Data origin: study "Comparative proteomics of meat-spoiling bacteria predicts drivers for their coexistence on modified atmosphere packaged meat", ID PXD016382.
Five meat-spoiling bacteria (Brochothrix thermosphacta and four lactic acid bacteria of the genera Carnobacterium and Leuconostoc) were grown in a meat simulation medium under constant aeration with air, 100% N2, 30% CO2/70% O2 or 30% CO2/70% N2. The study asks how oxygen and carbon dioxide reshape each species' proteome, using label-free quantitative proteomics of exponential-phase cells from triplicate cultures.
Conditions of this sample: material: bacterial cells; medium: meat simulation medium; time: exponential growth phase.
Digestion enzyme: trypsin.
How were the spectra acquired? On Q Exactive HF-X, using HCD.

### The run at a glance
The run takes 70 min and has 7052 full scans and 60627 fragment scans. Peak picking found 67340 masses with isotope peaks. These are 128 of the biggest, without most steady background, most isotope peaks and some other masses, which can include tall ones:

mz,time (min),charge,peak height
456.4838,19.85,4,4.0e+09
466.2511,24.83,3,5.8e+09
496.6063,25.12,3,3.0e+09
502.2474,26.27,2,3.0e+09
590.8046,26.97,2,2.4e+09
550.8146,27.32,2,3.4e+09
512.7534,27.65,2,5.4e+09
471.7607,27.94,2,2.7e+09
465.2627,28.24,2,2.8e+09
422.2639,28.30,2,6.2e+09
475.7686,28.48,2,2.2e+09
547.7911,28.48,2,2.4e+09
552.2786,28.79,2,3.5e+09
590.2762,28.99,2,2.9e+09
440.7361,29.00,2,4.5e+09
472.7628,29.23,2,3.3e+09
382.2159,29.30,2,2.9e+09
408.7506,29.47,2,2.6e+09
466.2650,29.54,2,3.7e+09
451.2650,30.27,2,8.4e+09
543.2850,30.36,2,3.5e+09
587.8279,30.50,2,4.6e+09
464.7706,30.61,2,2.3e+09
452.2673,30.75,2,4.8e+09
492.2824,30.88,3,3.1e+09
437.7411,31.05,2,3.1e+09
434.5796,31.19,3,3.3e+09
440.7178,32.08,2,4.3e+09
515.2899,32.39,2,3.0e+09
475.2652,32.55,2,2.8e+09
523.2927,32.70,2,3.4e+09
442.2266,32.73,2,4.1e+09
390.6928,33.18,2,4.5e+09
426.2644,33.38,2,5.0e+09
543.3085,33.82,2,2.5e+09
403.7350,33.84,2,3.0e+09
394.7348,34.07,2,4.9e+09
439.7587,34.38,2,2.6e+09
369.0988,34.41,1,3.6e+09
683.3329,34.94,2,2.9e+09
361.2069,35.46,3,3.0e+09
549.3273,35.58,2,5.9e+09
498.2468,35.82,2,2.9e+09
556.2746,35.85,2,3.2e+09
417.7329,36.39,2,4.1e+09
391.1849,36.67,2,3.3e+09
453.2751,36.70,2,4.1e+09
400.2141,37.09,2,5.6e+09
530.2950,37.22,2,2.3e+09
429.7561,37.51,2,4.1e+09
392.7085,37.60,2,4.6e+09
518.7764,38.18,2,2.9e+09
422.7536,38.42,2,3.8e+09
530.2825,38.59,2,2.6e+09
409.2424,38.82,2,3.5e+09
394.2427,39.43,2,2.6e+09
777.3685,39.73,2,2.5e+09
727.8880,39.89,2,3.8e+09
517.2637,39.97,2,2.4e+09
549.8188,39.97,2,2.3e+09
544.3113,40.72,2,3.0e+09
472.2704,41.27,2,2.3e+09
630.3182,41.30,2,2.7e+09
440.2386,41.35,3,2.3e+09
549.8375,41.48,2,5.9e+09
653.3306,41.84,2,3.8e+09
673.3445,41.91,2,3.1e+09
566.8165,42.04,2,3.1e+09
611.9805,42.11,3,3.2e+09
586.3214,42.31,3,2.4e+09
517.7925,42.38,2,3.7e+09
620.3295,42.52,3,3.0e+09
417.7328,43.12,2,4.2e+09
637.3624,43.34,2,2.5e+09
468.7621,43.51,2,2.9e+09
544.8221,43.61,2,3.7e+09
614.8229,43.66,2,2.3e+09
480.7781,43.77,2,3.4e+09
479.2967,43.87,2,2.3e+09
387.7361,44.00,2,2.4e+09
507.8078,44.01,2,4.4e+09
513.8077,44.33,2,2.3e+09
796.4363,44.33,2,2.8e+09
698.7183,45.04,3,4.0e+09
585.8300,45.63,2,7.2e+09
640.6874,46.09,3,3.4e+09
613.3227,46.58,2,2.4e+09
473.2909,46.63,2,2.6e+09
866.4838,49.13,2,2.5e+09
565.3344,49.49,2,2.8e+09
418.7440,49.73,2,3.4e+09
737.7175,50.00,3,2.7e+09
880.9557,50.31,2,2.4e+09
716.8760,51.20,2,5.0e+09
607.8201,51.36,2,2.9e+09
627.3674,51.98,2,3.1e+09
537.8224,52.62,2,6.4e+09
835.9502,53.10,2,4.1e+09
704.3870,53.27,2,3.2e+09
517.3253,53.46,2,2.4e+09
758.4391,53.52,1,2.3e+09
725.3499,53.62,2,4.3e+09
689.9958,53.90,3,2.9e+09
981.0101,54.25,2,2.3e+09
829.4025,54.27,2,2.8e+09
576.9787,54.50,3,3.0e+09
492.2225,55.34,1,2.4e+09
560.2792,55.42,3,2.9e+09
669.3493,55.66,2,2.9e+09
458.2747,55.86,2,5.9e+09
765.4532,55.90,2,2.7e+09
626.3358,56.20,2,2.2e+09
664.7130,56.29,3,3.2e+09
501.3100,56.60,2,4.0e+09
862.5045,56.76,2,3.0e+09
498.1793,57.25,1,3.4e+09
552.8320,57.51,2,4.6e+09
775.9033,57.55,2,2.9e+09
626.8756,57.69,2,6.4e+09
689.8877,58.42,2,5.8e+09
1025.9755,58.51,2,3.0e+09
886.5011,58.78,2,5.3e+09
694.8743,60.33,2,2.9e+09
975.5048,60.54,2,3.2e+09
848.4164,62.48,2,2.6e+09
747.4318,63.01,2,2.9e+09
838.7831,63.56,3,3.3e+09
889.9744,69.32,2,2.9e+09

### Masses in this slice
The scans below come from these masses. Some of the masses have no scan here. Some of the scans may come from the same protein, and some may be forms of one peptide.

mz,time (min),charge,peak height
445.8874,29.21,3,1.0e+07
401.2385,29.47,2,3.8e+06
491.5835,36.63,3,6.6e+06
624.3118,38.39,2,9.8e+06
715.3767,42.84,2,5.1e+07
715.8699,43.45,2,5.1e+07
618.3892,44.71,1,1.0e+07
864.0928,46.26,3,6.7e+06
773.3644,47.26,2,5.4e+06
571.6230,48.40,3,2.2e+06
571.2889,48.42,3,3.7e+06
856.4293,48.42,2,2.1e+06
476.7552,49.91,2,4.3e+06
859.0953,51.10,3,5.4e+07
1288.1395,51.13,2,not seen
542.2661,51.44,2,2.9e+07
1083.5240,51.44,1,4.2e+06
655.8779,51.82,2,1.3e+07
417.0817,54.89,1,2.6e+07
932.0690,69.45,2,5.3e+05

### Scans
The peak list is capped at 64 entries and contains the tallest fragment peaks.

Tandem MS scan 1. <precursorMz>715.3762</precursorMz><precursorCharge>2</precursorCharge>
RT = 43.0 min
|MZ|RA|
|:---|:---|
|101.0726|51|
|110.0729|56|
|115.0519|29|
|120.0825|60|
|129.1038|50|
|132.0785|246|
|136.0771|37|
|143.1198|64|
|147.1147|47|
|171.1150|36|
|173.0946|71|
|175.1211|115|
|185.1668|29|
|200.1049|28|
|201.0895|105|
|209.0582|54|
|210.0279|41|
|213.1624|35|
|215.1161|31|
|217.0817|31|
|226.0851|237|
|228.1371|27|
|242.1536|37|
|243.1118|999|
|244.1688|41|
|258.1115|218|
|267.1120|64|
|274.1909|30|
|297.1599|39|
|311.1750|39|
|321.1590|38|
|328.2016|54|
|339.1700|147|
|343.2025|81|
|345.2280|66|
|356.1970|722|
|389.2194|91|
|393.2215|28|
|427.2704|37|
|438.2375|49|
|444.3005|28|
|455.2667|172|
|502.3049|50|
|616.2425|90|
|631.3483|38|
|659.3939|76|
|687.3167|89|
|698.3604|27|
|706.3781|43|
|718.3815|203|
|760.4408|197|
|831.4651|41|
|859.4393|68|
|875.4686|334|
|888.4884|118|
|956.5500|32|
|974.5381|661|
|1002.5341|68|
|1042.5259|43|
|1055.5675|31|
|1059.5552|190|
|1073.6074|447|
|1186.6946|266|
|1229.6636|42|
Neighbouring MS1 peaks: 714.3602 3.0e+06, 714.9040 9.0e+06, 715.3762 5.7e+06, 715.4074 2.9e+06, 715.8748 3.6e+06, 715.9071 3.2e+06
Top hit: AEGLGNGISELGGQK (firm, 99%)
Peak assignments: imm(Q) = 101.07; y1-H2O = 129.10; y1 = 147.11; a2 = 173.09; b2 = 201.09; b3 = 258.11; y4 = 389.22; y5 = 502.30; y6 = 631.35; precursor-H2O++ = 706.38; y7 = 718.38; y8 = 831.47; y9 = 888.49; y10 = 1002.53; y11-NH3 = 1042.53; y11 = 1059.56; y13 = 1229.66
Probably mixed in: NQLVVDTSQVAVR (2+), giving y1 = 175.12; b2 = 243.11; y2 = 274.19; y3 = 345.23; b3 = 356.20; y4 = 444.30; b4 = 455.27; y6 = 659.39; y7 = 760.44; y8 = 875.47; y9 = 974.54; y10 = 1073.61; y11 = 1186.69

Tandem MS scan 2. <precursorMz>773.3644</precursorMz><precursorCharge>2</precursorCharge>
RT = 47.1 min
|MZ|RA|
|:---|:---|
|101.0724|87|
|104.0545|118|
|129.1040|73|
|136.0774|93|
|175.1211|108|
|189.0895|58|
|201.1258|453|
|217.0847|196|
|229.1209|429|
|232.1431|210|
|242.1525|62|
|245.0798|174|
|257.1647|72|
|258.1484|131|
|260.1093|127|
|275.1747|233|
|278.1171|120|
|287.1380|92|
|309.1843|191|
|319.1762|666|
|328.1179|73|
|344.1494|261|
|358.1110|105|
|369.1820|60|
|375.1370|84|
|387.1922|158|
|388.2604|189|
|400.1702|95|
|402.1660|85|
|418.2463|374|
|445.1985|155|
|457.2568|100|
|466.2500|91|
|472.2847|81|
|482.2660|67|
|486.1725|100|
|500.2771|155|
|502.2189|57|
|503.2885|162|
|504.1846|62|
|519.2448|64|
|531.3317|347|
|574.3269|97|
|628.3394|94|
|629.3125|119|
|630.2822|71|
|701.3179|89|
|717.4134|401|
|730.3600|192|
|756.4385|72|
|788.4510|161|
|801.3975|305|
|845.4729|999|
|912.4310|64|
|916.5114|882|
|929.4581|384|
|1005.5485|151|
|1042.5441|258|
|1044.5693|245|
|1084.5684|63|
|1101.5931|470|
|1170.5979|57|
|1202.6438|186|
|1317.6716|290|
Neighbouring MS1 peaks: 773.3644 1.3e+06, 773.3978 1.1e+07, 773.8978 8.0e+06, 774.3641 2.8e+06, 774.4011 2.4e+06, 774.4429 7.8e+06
Top hit: EDMQLQATYSFGR (firm, 98%)
Peak assignments: imm(Q) = 101.07; imm(M) = 104.05; imm(Y) = 136.08; y1 = 175.12; a2 = 217.08; y2 = 232.14; b2 = 245.08; b3-H2O = 358.11; int. DMQ = 375.14; y4 = 466.25; b4-H2O = 486.17; b4 = 504.18; y5 = 629.31; y6 = 730.36; y7 = 801.40; y8-NH3 = 912.43; y8 = 929.46; y9 = 1042.54; y10 = 1170.60
Probably mixed in: VEDTGQAGAWLVSGR (2+), giving b2 = 229.12; y3 = 319.18; b3 = 344.15; y4 = 418.25; b4 = 445.20; b5 = 502.22; y5 = 531.33; b6 = 630.28; b7 = 701.32; y6 = 717.41; y7 = 788.45; y8 = 845.47; y9 = 916.51; y10 = 1044.57; y11 = 1101.59; y12 = 1202.64; y13 = 1317.67

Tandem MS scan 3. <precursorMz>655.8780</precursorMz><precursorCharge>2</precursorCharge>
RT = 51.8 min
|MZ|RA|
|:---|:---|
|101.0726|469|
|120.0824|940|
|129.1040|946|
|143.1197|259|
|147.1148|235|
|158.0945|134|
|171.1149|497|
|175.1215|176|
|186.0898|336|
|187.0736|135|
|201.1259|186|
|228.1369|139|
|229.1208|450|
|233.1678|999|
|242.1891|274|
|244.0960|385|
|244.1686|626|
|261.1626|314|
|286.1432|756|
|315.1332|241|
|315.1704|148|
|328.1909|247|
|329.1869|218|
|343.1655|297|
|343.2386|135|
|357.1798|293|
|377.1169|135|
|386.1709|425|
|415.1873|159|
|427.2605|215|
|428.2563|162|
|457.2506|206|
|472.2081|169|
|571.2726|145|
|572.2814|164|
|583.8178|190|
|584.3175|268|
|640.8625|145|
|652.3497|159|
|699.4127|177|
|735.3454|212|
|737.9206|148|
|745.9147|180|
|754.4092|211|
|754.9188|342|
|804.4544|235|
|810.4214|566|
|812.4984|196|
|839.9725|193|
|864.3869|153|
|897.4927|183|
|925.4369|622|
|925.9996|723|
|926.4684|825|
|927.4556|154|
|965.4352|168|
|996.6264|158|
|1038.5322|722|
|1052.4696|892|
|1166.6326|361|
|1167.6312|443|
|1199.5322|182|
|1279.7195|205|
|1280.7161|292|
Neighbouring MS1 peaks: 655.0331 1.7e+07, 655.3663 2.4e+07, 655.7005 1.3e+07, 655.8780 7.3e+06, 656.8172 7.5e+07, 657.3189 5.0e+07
Top hit: not identified

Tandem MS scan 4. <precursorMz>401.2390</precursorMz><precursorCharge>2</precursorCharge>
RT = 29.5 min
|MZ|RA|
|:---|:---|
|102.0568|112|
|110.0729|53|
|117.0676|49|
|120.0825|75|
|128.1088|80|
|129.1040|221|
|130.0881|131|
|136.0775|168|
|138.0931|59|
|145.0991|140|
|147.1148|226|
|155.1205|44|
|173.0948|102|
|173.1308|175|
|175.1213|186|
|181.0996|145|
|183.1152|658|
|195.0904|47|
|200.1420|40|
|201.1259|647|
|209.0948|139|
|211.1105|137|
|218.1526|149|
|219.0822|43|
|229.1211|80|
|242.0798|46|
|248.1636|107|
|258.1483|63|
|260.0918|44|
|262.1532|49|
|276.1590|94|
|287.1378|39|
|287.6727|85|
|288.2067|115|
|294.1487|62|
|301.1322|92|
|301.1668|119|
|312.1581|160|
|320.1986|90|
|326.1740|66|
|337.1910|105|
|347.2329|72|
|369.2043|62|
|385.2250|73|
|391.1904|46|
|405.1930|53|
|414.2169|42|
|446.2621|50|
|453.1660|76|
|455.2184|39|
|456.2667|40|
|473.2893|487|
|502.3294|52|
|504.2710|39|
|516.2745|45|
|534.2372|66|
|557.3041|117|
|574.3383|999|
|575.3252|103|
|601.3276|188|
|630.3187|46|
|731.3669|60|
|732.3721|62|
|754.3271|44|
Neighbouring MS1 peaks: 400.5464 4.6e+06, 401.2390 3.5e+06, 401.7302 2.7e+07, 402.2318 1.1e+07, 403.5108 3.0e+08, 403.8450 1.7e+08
Top hit: no reliable match

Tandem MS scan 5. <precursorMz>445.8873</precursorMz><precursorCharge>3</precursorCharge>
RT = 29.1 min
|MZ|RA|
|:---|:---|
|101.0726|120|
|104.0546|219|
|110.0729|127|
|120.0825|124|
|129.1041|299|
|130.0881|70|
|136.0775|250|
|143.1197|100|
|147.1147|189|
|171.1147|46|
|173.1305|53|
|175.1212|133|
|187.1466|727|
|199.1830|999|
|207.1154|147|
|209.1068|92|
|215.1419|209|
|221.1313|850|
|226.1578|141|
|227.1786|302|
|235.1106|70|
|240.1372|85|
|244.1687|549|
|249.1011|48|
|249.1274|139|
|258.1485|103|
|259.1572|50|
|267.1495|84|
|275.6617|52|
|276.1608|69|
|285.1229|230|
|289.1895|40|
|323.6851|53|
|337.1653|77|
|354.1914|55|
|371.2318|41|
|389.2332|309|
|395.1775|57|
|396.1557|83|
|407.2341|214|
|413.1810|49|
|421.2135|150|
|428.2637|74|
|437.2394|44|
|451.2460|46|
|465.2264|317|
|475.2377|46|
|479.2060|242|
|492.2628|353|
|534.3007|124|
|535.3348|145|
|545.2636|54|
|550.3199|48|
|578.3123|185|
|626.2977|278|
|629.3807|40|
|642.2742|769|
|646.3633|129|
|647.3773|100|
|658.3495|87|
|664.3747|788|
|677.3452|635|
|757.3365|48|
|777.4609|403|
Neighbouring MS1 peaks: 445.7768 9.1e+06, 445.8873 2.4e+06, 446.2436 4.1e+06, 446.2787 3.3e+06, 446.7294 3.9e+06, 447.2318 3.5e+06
Top hit: not identified

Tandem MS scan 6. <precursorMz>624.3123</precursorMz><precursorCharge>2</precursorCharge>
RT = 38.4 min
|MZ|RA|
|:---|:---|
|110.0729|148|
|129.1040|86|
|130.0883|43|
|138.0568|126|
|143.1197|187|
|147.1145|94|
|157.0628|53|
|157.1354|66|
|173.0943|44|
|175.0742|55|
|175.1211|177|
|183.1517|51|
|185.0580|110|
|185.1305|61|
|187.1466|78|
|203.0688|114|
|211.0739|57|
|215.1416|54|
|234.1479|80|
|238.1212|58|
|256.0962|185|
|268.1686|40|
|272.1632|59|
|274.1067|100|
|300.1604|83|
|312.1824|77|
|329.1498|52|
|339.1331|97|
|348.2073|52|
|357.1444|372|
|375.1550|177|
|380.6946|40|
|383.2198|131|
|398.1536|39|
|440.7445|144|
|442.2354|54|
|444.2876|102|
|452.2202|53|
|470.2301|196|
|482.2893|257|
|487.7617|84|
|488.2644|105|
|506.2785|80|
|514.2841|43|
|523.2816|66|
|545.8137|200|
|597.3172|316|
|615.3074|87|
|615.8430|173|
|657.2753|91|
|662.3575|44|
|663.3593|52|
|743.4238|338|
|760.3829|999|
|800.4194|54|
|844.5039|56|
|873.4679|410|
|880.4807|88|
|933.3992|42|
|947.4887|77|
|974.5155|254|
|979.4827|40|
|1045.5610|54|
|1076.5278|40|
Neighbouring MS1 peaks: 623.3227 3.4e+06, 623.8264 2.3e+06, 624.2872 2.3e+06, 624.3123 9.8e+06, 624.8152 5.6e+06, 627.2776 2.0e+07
Top hit: N(deam)SATIYDVAHR (firm, 99%)
Peak assignments: imm(H) = 110.07; int. AT = 173.09; a2 = 175.07; y1 = 175.12; b2-H2O = 185.06; int. TI-CO = 187.15; b2 = 203.07; int. TI = 215.14; b3-H2O = 256.10; b3 = 274.11; y2 = 312.18; b4-H2O = 357.14; b4 = 375.16; y6++ = 380.69; y3 = 383.22; b5-H2O = 470.23; y4 = 482.29; y8++ = 487.76; y9++ = 523.28; y5 = 597.32; precursor-H2O++ = 615.31; y6 = 760.38; y7 = 873.47; y8 = 974.52; y9 = 1045.56

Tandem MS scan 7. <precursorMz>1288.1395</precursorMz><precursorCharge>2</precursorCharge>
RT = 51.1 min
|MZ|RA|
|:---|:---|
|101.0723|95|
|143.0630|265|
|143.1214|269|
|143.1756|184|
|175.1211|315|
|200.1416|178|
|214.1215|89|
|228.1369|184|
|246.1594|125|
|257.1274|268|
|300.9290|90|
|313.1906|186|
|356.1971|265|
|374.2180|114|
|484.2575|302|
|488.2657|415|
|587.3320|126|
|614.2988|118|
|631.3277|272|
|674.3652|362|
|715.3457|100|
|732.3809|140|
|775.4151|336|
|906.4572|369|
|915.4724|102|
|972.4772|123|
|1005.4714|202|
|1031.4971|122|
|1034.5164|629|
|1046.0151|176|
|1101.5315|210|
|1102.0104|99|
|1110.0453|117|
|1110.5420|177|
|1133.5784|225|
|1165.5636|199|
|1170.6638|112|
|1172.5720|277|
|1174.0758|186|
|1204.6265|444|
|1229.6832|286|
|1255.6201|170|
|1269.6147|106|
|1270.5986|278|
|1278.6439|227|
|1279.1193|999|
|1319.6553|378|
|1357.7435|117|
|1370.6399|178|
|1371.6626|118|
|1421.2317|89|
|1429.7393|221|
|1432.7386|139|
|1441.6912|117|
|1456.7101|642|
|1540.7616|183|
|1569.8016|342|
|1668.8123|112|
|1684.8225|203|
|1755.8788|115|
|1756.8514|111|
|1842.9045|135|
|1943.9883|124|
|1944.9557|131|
Top hit: NIQQFTSADIHDAVQMTSVNQAR picked at isotope +1 (firm, 99%)
Peak assignments: imm(Q) = 101.07; y1 = 175.12; a2 = 200.14; int. VN = 214.12; b2 = 228.14; y2 = 246.16; int. QQ = 257.13; b3 = 356.20; y3 = 374.22; b4 = 484.26; y4 = 488.27; y5 = 587.33; b5-NH3 = 614.30; b5 = 631.33; y6 = 674.37; b6-NH3 = 715.35; b6 = 732.38; y7 = 775.42; y8 = 906.46; y18++ = 972.48; b9 = 1005.47; y9 = 1034.52; y19++ = 1046.02; b10-NH3 = 1101.53; y20++ = 1110.05; y20++ iso1 = 1110.54; y10 = 1133.58; y21-NH3++ = 1165.56; y21++ = 1174.08; y11 = 1204.63; b11 = 1255.62; precursor-H2O++ = 1278.64; precursor-NH3++ = 1279.12; y12 = 1319.66; b12 = 1370.64; b13 = 1441.69; y13 = 1456.71; b14 = 1540.76; y14 = 1569.80; b15 = 1668.81; y15 = 1684.82; y16 = 1755.88; y17 = 1842.90

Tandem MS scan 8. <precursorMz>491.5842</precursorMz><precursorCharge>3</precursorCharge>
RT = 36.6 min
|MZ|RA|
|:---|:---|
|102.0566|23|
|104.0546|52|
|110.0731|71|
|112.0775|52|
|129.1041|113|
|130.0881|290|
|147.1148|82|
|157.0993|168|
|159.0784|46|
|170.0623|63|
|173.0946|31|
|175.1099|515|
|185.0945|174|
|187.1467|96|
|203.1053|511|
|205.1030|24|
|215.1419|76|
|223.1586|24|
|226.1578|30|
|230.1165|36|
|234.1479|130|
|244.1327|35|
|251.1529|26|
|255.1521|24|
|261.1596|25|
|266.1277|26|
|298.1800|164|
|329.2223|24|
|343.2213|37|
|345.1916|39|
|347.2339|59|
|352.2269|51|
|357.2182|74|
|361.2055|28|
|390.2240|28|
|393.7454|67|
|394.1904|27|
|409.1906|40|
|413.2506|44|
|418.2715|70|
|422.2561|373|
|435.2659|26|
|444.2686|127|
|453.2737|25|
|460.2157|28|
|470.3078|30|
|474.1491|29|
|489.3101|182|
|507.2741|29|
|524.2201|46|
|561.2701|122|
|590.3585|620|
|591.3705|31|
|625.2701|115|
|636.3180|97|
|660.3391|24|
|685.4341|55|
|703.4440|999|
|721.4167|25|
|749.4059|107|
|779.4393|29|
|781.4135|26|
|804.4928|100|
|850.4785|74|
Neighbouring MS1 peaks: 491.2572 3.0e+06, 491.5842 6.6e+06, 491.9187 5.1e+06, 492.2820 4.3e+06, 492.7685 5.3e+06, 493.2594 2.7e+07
Top hit: GAHQLELVTDSM(ox)R (good, 90%)
Peak assignments: imm(E) = 102.06; imm(M) = 104.05; imm(H) = 110.07; y3++ = 205.10; b3 = 266.13; y3-CH4SO = 345.19; b4 = 394.19; y3 = 409.19; b5 = 507.27; y4 = 524.22; y5-CH4SO = 561.27; y5 = 625.27; b6 = 636.32; y6-CH4SO = 660.34; b7 = 749.41

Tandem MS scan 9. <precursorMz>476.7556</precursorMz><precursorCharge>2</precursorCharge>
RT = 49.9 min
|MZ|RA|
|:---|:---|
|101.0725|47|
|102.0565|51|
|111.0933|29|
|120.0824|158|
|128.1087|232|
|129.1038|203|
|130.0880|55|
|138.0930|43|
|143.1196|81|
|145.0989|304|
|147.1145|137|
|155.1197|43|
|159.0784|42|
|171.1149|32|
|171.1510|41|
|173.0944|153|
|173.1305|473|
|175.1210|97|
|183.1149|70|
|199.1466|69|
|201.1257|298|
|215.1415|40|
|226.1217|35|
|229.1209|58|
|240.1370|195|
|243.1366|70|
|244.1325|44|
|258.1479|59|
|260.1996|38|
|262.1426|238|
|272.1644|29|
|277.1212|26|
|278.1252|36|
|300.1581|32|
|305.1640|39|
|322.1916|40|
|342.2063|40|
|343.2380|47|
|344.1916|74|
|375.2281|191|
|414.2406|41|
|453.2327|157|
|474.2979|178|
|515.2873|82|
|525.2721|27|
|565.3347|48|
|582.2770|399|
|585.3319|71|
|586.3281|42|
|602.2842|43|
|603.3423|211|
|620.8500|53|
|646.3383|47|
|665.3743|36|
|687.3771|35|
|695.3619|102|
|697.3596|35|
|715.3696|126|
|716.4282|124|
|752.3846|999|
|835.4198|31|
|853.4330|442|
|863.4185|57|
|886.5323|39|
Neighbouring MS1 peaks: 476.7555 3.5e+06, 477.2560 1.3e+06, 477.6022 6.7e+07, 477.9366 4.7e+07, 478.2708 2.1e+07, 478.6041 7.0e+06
Top hit: VTAEYIEK (tentative, 40%) or something else (tentative, 60%)
Peak assignments: imm(E) = 102.06; y1-H2O = 129.10; y1-NH3 = 130.09; y1 = 147.11; a2 = 173.13; b2-H2O = 183.11; b2 = 201.13; y2-H2O = 258.15; b3 = 272.16; y6 = 752.38; y7-H2O = 835.42; y7 = 853.43
Probably mixed in: TAEKDGLLEVLDK (3+), giving b2 = 173.09; y2 = 262.14; y3 = 375.23; y4 = 474.30; b6 = 602.28; y5 = 603.34; b7 = 715.37; y6 = 716.43; y8 = 886.53

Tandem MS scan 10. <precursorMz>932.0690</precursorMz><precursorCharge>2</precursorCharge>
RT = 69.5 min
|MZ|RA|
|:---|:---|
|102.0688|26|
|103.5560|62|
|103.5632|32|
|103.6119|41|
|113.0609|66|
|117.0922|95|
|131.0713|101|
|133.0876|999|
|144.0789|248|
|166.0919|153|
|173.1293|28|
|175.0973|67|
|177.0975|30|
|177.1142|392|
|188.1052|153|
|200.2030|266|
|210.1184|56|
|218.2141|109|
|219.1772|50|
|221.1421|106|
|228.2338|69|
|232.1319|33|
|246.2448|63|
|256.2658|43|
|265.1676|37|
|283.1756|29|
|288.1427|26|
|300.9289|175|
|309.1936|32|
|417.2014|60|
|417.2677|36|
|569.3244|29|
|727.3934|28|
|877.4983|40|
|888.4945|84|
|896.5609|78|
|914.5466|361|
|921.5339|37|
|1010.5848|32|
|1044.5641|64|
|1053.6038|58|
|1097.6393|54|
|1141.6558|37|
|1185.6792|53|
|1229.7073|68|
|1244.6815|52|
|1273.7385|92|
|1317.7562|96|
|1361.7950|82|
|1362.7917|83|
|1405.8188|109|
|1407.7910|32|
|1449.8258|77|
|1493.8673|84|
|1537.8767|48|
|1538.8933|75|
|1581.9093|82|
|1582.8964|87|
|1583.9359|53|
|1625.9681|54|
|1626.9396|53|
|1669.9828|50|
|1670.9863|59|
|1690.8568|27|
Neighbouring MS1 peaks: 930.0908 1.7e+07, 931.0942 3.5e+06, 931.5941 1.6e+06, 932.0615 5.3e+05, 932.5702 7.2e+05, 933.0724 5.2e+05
Top hit: unassigned

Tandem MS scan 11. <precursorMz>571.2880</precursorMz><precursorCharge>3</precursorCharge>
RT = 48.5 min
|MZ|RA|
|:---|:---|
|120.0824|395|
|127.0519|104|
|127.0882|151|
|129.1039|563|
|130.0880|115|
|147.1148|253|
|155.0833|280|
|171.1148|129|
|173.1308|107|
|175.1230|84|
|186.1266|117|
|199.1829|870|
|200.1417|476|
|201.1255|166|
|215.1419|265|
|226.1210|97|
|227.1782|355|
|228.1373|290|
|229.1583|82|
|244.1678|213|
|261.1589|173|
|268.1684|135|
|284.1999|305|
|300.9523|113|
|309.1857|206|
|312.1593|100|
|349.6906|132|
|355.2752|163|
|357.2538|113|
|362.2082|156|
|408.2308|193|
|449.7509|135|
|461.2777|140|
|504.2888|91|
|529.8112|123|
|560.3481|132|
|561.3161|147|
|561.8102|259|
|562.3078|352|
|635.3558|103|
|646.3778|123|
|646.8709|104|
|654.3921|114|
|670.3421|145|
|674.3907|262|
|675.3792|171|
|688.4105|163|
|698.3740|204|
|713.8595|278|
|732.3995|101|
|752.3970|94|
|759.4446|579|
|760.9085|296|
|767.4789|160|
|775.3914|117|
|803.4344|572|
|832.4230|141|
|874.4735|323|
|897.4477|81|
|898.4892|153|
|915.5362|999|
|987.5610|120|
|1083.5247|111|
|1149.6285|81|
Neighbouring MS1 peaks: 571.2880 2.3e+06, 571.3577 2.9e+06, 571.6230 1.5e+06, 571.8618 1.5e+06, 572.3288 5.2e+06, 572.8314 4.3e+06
Top hit: GDLSAGKDADFNIFNK (good, 90%)
Peak assignments: imm(F) = 120.08; y1-H2O = 129.10; y1-NH3 = 130.09; y1 = 147.11; y2 = 261.16; y3 = 408.23; y4-NH3 = 504.29; y5 = 635.36; y12++ = 670.34; y13++ = 713.86; y7 = 897.45; y9 = 1083.52
Probably mixed in: LLGVAQVVGSAK (2+), giving b2 = 227.18; b3 = 284.20; y4 = 362.21; y5 = 461.28; y6 = 560.35; y7 = 688.41; y8 = 759.44; y10 = 915.54

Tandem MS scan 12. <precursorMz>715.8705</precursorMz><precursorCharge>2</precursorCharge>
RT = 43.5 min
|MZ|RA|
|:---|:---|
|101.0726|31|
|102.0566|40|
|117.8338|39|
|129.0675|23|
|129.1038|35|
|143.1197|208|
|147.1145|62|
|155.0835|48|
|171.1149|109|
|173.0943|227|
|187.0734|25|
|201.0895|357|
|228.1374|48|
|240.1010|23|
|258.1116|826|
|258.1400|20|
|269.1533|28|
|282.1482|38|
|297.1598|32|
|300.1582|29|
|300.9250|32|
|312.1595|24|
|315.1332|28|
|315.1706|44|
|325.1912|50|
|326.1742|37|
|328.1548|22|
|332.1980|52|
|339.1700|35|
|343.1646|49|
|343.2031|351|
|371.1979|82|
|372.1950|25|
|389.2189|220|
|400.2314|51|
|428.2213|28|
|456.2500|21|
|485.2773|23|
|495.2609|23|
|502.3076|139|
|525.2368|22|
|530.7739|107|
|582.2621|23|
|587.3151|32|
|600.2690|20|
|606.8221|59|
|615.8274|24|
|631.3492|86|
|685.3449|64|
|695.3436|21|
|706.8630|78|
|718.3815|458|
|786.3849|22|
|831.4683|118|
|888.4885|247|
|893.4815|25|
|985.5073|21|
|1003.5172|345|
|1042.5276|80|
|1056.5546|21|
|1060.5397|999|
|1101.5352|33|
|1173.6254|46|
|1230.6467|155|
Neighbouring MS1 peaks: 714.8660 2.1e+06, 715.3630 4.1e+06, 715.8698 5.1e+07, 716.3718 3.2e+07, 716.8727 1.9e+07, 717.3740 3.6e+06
Relative to scan 1, this peptide measures about 0.99 Da heavier. Recurring here: scan 1's b3, y1, y4, y5, y6, y7, y8 and y9. Shifted by that mass: that scan's y10 to 1003.52, y11 to 1060.54, y13 to 1230.65.
Top hit: AEGLGN(deam)GISELGGQK (firm, 99%)
Peak assignments: imm(Q) = 101.07; imm(E) = 102.06; y1-H2O = 129.10; int. GL-CO = 143.12; y1 = 147.11; int. GL = 171.11; a2 = 173.09; int. EG = 187.07; b2 = 201.09; int. GLG = 228.14; b3-H2O = 240.10; b3 = 258.11; int. EGL-H2O = 282.15; int. EGL = 300.16; y3-NH3 = 315.17; y3 = 332.20; int. GLGN(deam) = 343.16; a4 = 343.20; b4 = 371.20; y4-NH3 = 372.20; y4 = 389.22; b5 = 428.22; y5-NH3 = 485.28; y5 = 502.31; b6-H2O = 525.24; y11++ = 530.77; b7-H2O = 582.26; y12++ = 587.32; b7 = 600.27; y13-H2O++ = 606.82; y13++ = 615.83; y6 = 631.35; b8-H2O = 695.34; precursor-H2O++ = 706.86; y7 = 718.38; y8 = 831.47; y9 = 888.49; y10-H2O = 985.51; y10 = 1003.52; y11-H2O = 1042.53; y11 = 1060.54; y12 = 1173.63; y13 = 1230.65

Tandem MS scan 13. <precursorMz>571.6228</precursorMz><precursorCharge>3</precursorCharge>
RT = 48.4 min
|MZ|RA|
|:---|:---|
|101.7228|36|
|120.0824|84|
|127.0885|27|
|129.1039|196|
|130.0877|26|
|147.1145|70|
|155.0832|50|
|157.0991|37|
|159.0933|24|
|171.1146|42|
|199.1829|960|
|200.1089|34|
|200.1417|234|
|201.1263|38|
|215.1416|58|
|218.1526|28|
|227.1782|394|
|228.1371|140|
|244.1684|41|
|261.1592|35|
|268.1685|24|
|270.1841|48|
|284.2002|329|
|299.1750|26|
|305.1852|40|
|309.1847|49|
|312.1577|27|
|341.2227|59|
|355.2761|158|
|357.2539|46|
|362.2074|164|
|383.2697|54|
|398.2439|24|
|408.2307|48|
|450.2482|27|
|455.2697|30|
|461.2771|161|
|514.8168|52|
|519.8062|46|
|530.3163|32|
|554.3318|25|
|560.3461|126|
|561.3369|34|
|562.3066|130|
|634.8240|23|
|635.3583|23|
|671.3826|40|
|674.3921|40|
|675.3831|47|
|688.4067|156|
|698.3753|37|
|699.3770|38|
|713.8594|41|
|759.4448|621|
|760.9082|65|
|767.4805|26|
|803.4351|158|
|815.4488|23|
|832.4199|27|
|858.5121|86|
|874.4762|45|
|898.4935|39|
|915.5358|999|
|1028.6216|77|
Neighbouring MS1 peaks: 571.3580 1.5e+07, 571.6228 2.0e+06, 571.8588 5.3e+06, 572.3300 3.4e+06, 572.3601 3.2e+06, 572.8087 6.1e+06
Top hit: GDLSAGKDADFNIFNK picked at isotope +1 (good, 85%) or something else (speculative, 15%)
Peak assignments: imm(F) = 120.08; y1-H2O = 129.10; y1-NH3 = 130.09; y1 = 147.11; y2 = 261.16; y3 = 408.23; y11++ = 634.82; y5 = 635.36; y13++ = 713.86

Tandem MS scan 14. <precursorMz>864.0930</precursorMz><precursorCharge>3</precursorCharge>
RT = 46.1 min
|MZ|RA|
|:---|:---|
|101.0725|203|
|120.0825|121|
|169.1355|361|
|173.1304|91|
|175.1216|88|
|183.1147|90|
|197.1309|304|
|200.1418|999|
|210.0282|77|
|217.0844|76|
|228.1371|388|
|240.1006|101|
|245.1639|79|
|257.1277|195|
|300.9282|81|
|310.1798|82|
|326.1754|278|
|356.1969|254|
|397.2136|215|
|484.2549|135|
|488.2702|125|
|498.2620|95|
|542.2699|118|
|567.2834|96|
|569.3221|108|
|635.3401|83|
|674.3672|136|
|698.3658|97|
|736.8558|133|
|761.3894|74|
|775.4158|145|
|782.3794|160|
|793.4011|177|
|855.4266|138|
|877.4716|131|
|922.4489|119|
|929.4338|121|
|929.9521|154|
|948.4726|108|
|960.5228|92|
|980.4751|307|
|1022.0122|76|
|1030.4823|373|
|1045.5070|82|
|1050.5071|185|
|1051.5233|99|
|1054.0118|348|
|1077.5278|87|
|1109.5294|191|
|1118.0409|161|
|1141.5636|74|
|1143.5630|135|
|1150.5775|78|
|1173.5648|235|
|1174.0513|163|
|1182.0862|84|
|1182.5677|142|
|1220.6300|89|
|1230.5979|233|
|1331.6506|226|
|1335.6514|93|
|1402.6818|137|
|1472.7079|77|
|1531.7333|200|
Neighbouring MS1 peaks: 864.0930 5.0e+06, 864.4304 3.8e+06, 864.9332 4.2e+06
Top hit: NIQQFTSADIHDAVQM(ox)TSVNQAR (firm, 99%)
Peak assignments: imm(Q) = 101.07; imm(F) = 120.08; y1 = 175.12; a2 = 200.14; b2 = 228.14; int. QQ = 257.13; b3 = 356.20; b4 = 484.25; y6 = 674.37; y13++ = 736.86; y7 = 775.42; y14++ = 793.40; y8 = 922.45; y17++ = 929.95; y18-CH4SO++ = 948.47; y18++ = 980.48; y19-CH4SO++ = 1022.01; y19-NH3++ = 1045.51; y9 = 1050.51; y19++ = 1054.01; y20-NH3++ = 1109.53; y20++ = 1118.04; y21-NH3++ = 1173.56; y11 = 1220.63; y12 = 1335.65; y13 = 1472.71

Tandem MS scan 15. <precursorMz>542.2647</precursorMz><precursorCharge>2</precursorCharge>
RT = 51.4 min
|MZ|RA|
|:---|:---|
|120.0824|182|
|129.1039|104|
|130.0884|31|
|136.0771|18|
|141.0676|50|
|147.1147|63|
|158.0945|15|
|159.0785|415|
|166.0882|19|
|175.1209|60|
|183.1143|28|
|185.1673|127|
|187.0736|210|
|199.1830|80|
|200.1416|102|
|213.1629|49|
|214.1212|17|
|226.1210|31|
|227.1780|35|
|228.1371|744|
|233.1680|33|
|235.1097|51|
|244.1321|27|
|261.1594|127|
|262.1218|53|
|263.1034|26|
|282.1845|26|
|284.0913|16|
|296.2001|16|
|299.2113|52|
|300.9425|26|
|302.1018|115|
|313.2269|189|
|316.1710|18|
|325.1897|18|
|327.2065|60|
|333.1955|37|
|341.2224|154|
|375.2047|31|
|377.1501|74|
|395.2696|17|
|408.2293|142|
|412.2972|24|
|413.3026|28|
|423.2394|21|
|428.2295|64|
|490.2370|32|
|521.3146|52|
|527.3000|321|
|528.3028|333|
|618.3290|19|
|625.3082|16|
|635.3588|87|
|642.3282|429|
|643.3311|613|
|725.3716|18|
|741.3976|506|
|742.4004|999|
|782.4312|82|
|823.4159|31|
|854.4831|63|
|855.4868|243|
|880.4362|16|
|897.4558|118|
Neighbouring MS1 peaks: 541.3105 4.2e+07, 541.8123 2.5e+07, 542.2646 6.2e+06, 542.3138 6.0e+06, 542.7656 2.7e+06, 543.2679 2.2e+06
Compared with scan 11, this peptide measures about 628.33 Da lighter. The peaks in common include that scan's y1, y2, y3, y5 and y7.
Top hit: DADFNIFNK (firm, 99%)
Peak assignments: imm(F) = 120.08; y1-H2O = 129.10; y1-NH3 = 130.09; y1 = 147.11; a2 = 159.08; b2 = 187.07; y2-NH3 = 244.13; y2 = 261.16; b3-H2O = 284.09; b3 = 302.10; int. FNI = 375.20; int. DFN = 377.15; y3 = 408.23; int. DFNI = 490.24; y4 = 521.31; y5-NH3 = 618.33; y5 = 635.36; y6 = 782.43; y7-NH3 = 880.44; y7 = 897.46

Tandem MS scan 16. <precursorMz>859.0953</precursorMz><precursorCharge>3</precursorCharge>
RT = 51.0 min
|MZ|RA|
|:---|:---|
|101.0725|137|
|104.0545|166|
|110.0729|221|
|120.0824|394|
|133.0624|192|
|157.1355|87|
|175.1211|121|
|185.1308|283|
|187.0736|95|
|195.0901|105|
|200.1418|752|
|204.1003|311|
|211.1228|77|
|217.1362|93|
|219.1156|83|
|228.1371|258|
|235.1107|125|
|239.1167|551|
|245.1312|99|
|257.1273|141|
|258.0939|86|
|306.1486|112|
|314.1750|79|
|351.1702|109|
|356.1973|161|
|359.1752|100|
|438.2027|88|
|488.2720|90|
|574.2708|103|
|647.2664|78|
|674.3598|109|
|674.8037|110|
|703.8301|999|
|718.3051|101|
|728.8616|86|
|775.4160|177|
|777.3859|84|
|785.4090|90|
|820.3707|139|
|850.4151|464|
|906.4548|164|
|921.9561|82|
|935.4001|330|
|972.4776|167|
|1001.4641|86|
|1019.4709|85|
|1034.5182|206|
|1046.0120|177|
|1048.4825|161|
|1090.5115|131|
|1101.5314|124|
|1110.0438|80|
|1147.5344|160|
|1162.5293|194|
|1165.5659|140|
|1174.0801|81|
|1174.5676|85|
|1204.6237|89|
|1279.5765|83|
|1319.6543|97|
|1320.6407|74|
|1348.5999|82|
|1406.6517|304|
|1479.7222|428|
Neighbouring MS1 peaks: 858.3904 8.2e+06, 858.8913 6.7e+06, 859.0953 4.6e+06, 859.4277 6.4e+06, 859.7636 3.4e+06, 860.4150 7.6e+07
Top hit: NIQQFTSADIHDAVQMTSVNQAR picked at isotope +1 (firm, 99%)
Peak assignments: imm(Q) = 101.07; imm(M) = 104.05; imm(H) = 110.07; imm(F) = 120.08; y1 = 175.12; a2 = 200.14; b2 = 228.14; b3 = 356.20; y6 = 674.36; y13++ = 728.86; y7 = 775.42; y14++ = 785.41; y8 = 906.45; y17++ = 921.96; y18++ = 972.48; y9 = 1034.52; y19++ = 1046.01; b10-NH3 = 1101.53; y20++ = 1110.04; y21-NH3++ = 1165.57; y21++ = 1174.08; y11 = 1204.62; y12 = 1319.65

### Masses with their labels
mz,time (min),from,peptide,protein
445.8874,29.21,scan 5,unknown,-
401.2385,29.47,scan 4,unknown,-
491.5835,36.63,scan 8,GAHQLELVTDSM(ox)R,nagA
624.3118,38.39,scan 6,N(deam)SATIYDVAHR,ccpA
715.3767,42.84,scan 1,AEGLGNGISELGGQK,nagA
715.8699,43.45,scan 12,AEGLGN(deam)GISELGGQK,nagA
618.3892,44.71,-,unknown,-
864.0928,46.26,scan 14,NIQQFTSADIHDAVQM(ox)TSVNQAR,nagA
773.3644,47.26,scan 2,EDMQLQATYSFGR,nagA
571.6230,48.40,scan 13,GDLSAGKDADFNIFNK picked at isotope +1,nagA
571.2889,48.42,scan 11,GDLSAGKDADFNIFNK,nagA
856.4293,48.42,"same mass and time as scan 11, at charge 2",GDLSAGKDADFNIFNK,nagA
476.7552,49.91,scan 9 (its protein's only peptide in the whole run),VTAEYIEK (only a guess),"Ascorbate-specific PTS system EIIA component (A0AAW9K742), if the peptide is right (rests on one peptide)"
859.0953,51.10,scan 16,NIQQFTSADIHDAVQMTSVNQAR picked at isotope +1,nagA
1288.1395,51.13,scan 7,NIQQFTSADIHDAVQMTSVNQAR picked at isotope +1,nagA
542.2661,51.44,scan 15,DADFNIFNK,nagA
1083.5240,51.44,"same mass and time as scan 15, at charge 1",DADFNIFNK,nagA
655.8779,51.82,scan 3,unknown,-
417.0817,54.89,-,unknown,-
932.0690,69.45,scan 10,unknown,-

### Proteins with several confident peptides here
- Scans 1, 2, 7, 8, 11, 12, 13, 14, 15 and 16: 6 peptides of N-acetylglucosamine-6-phosphate deacetylase (nagA, A0AB35G2M3). These scans cover residues 262-289, 317-339 and 347-375 of its 381 residues.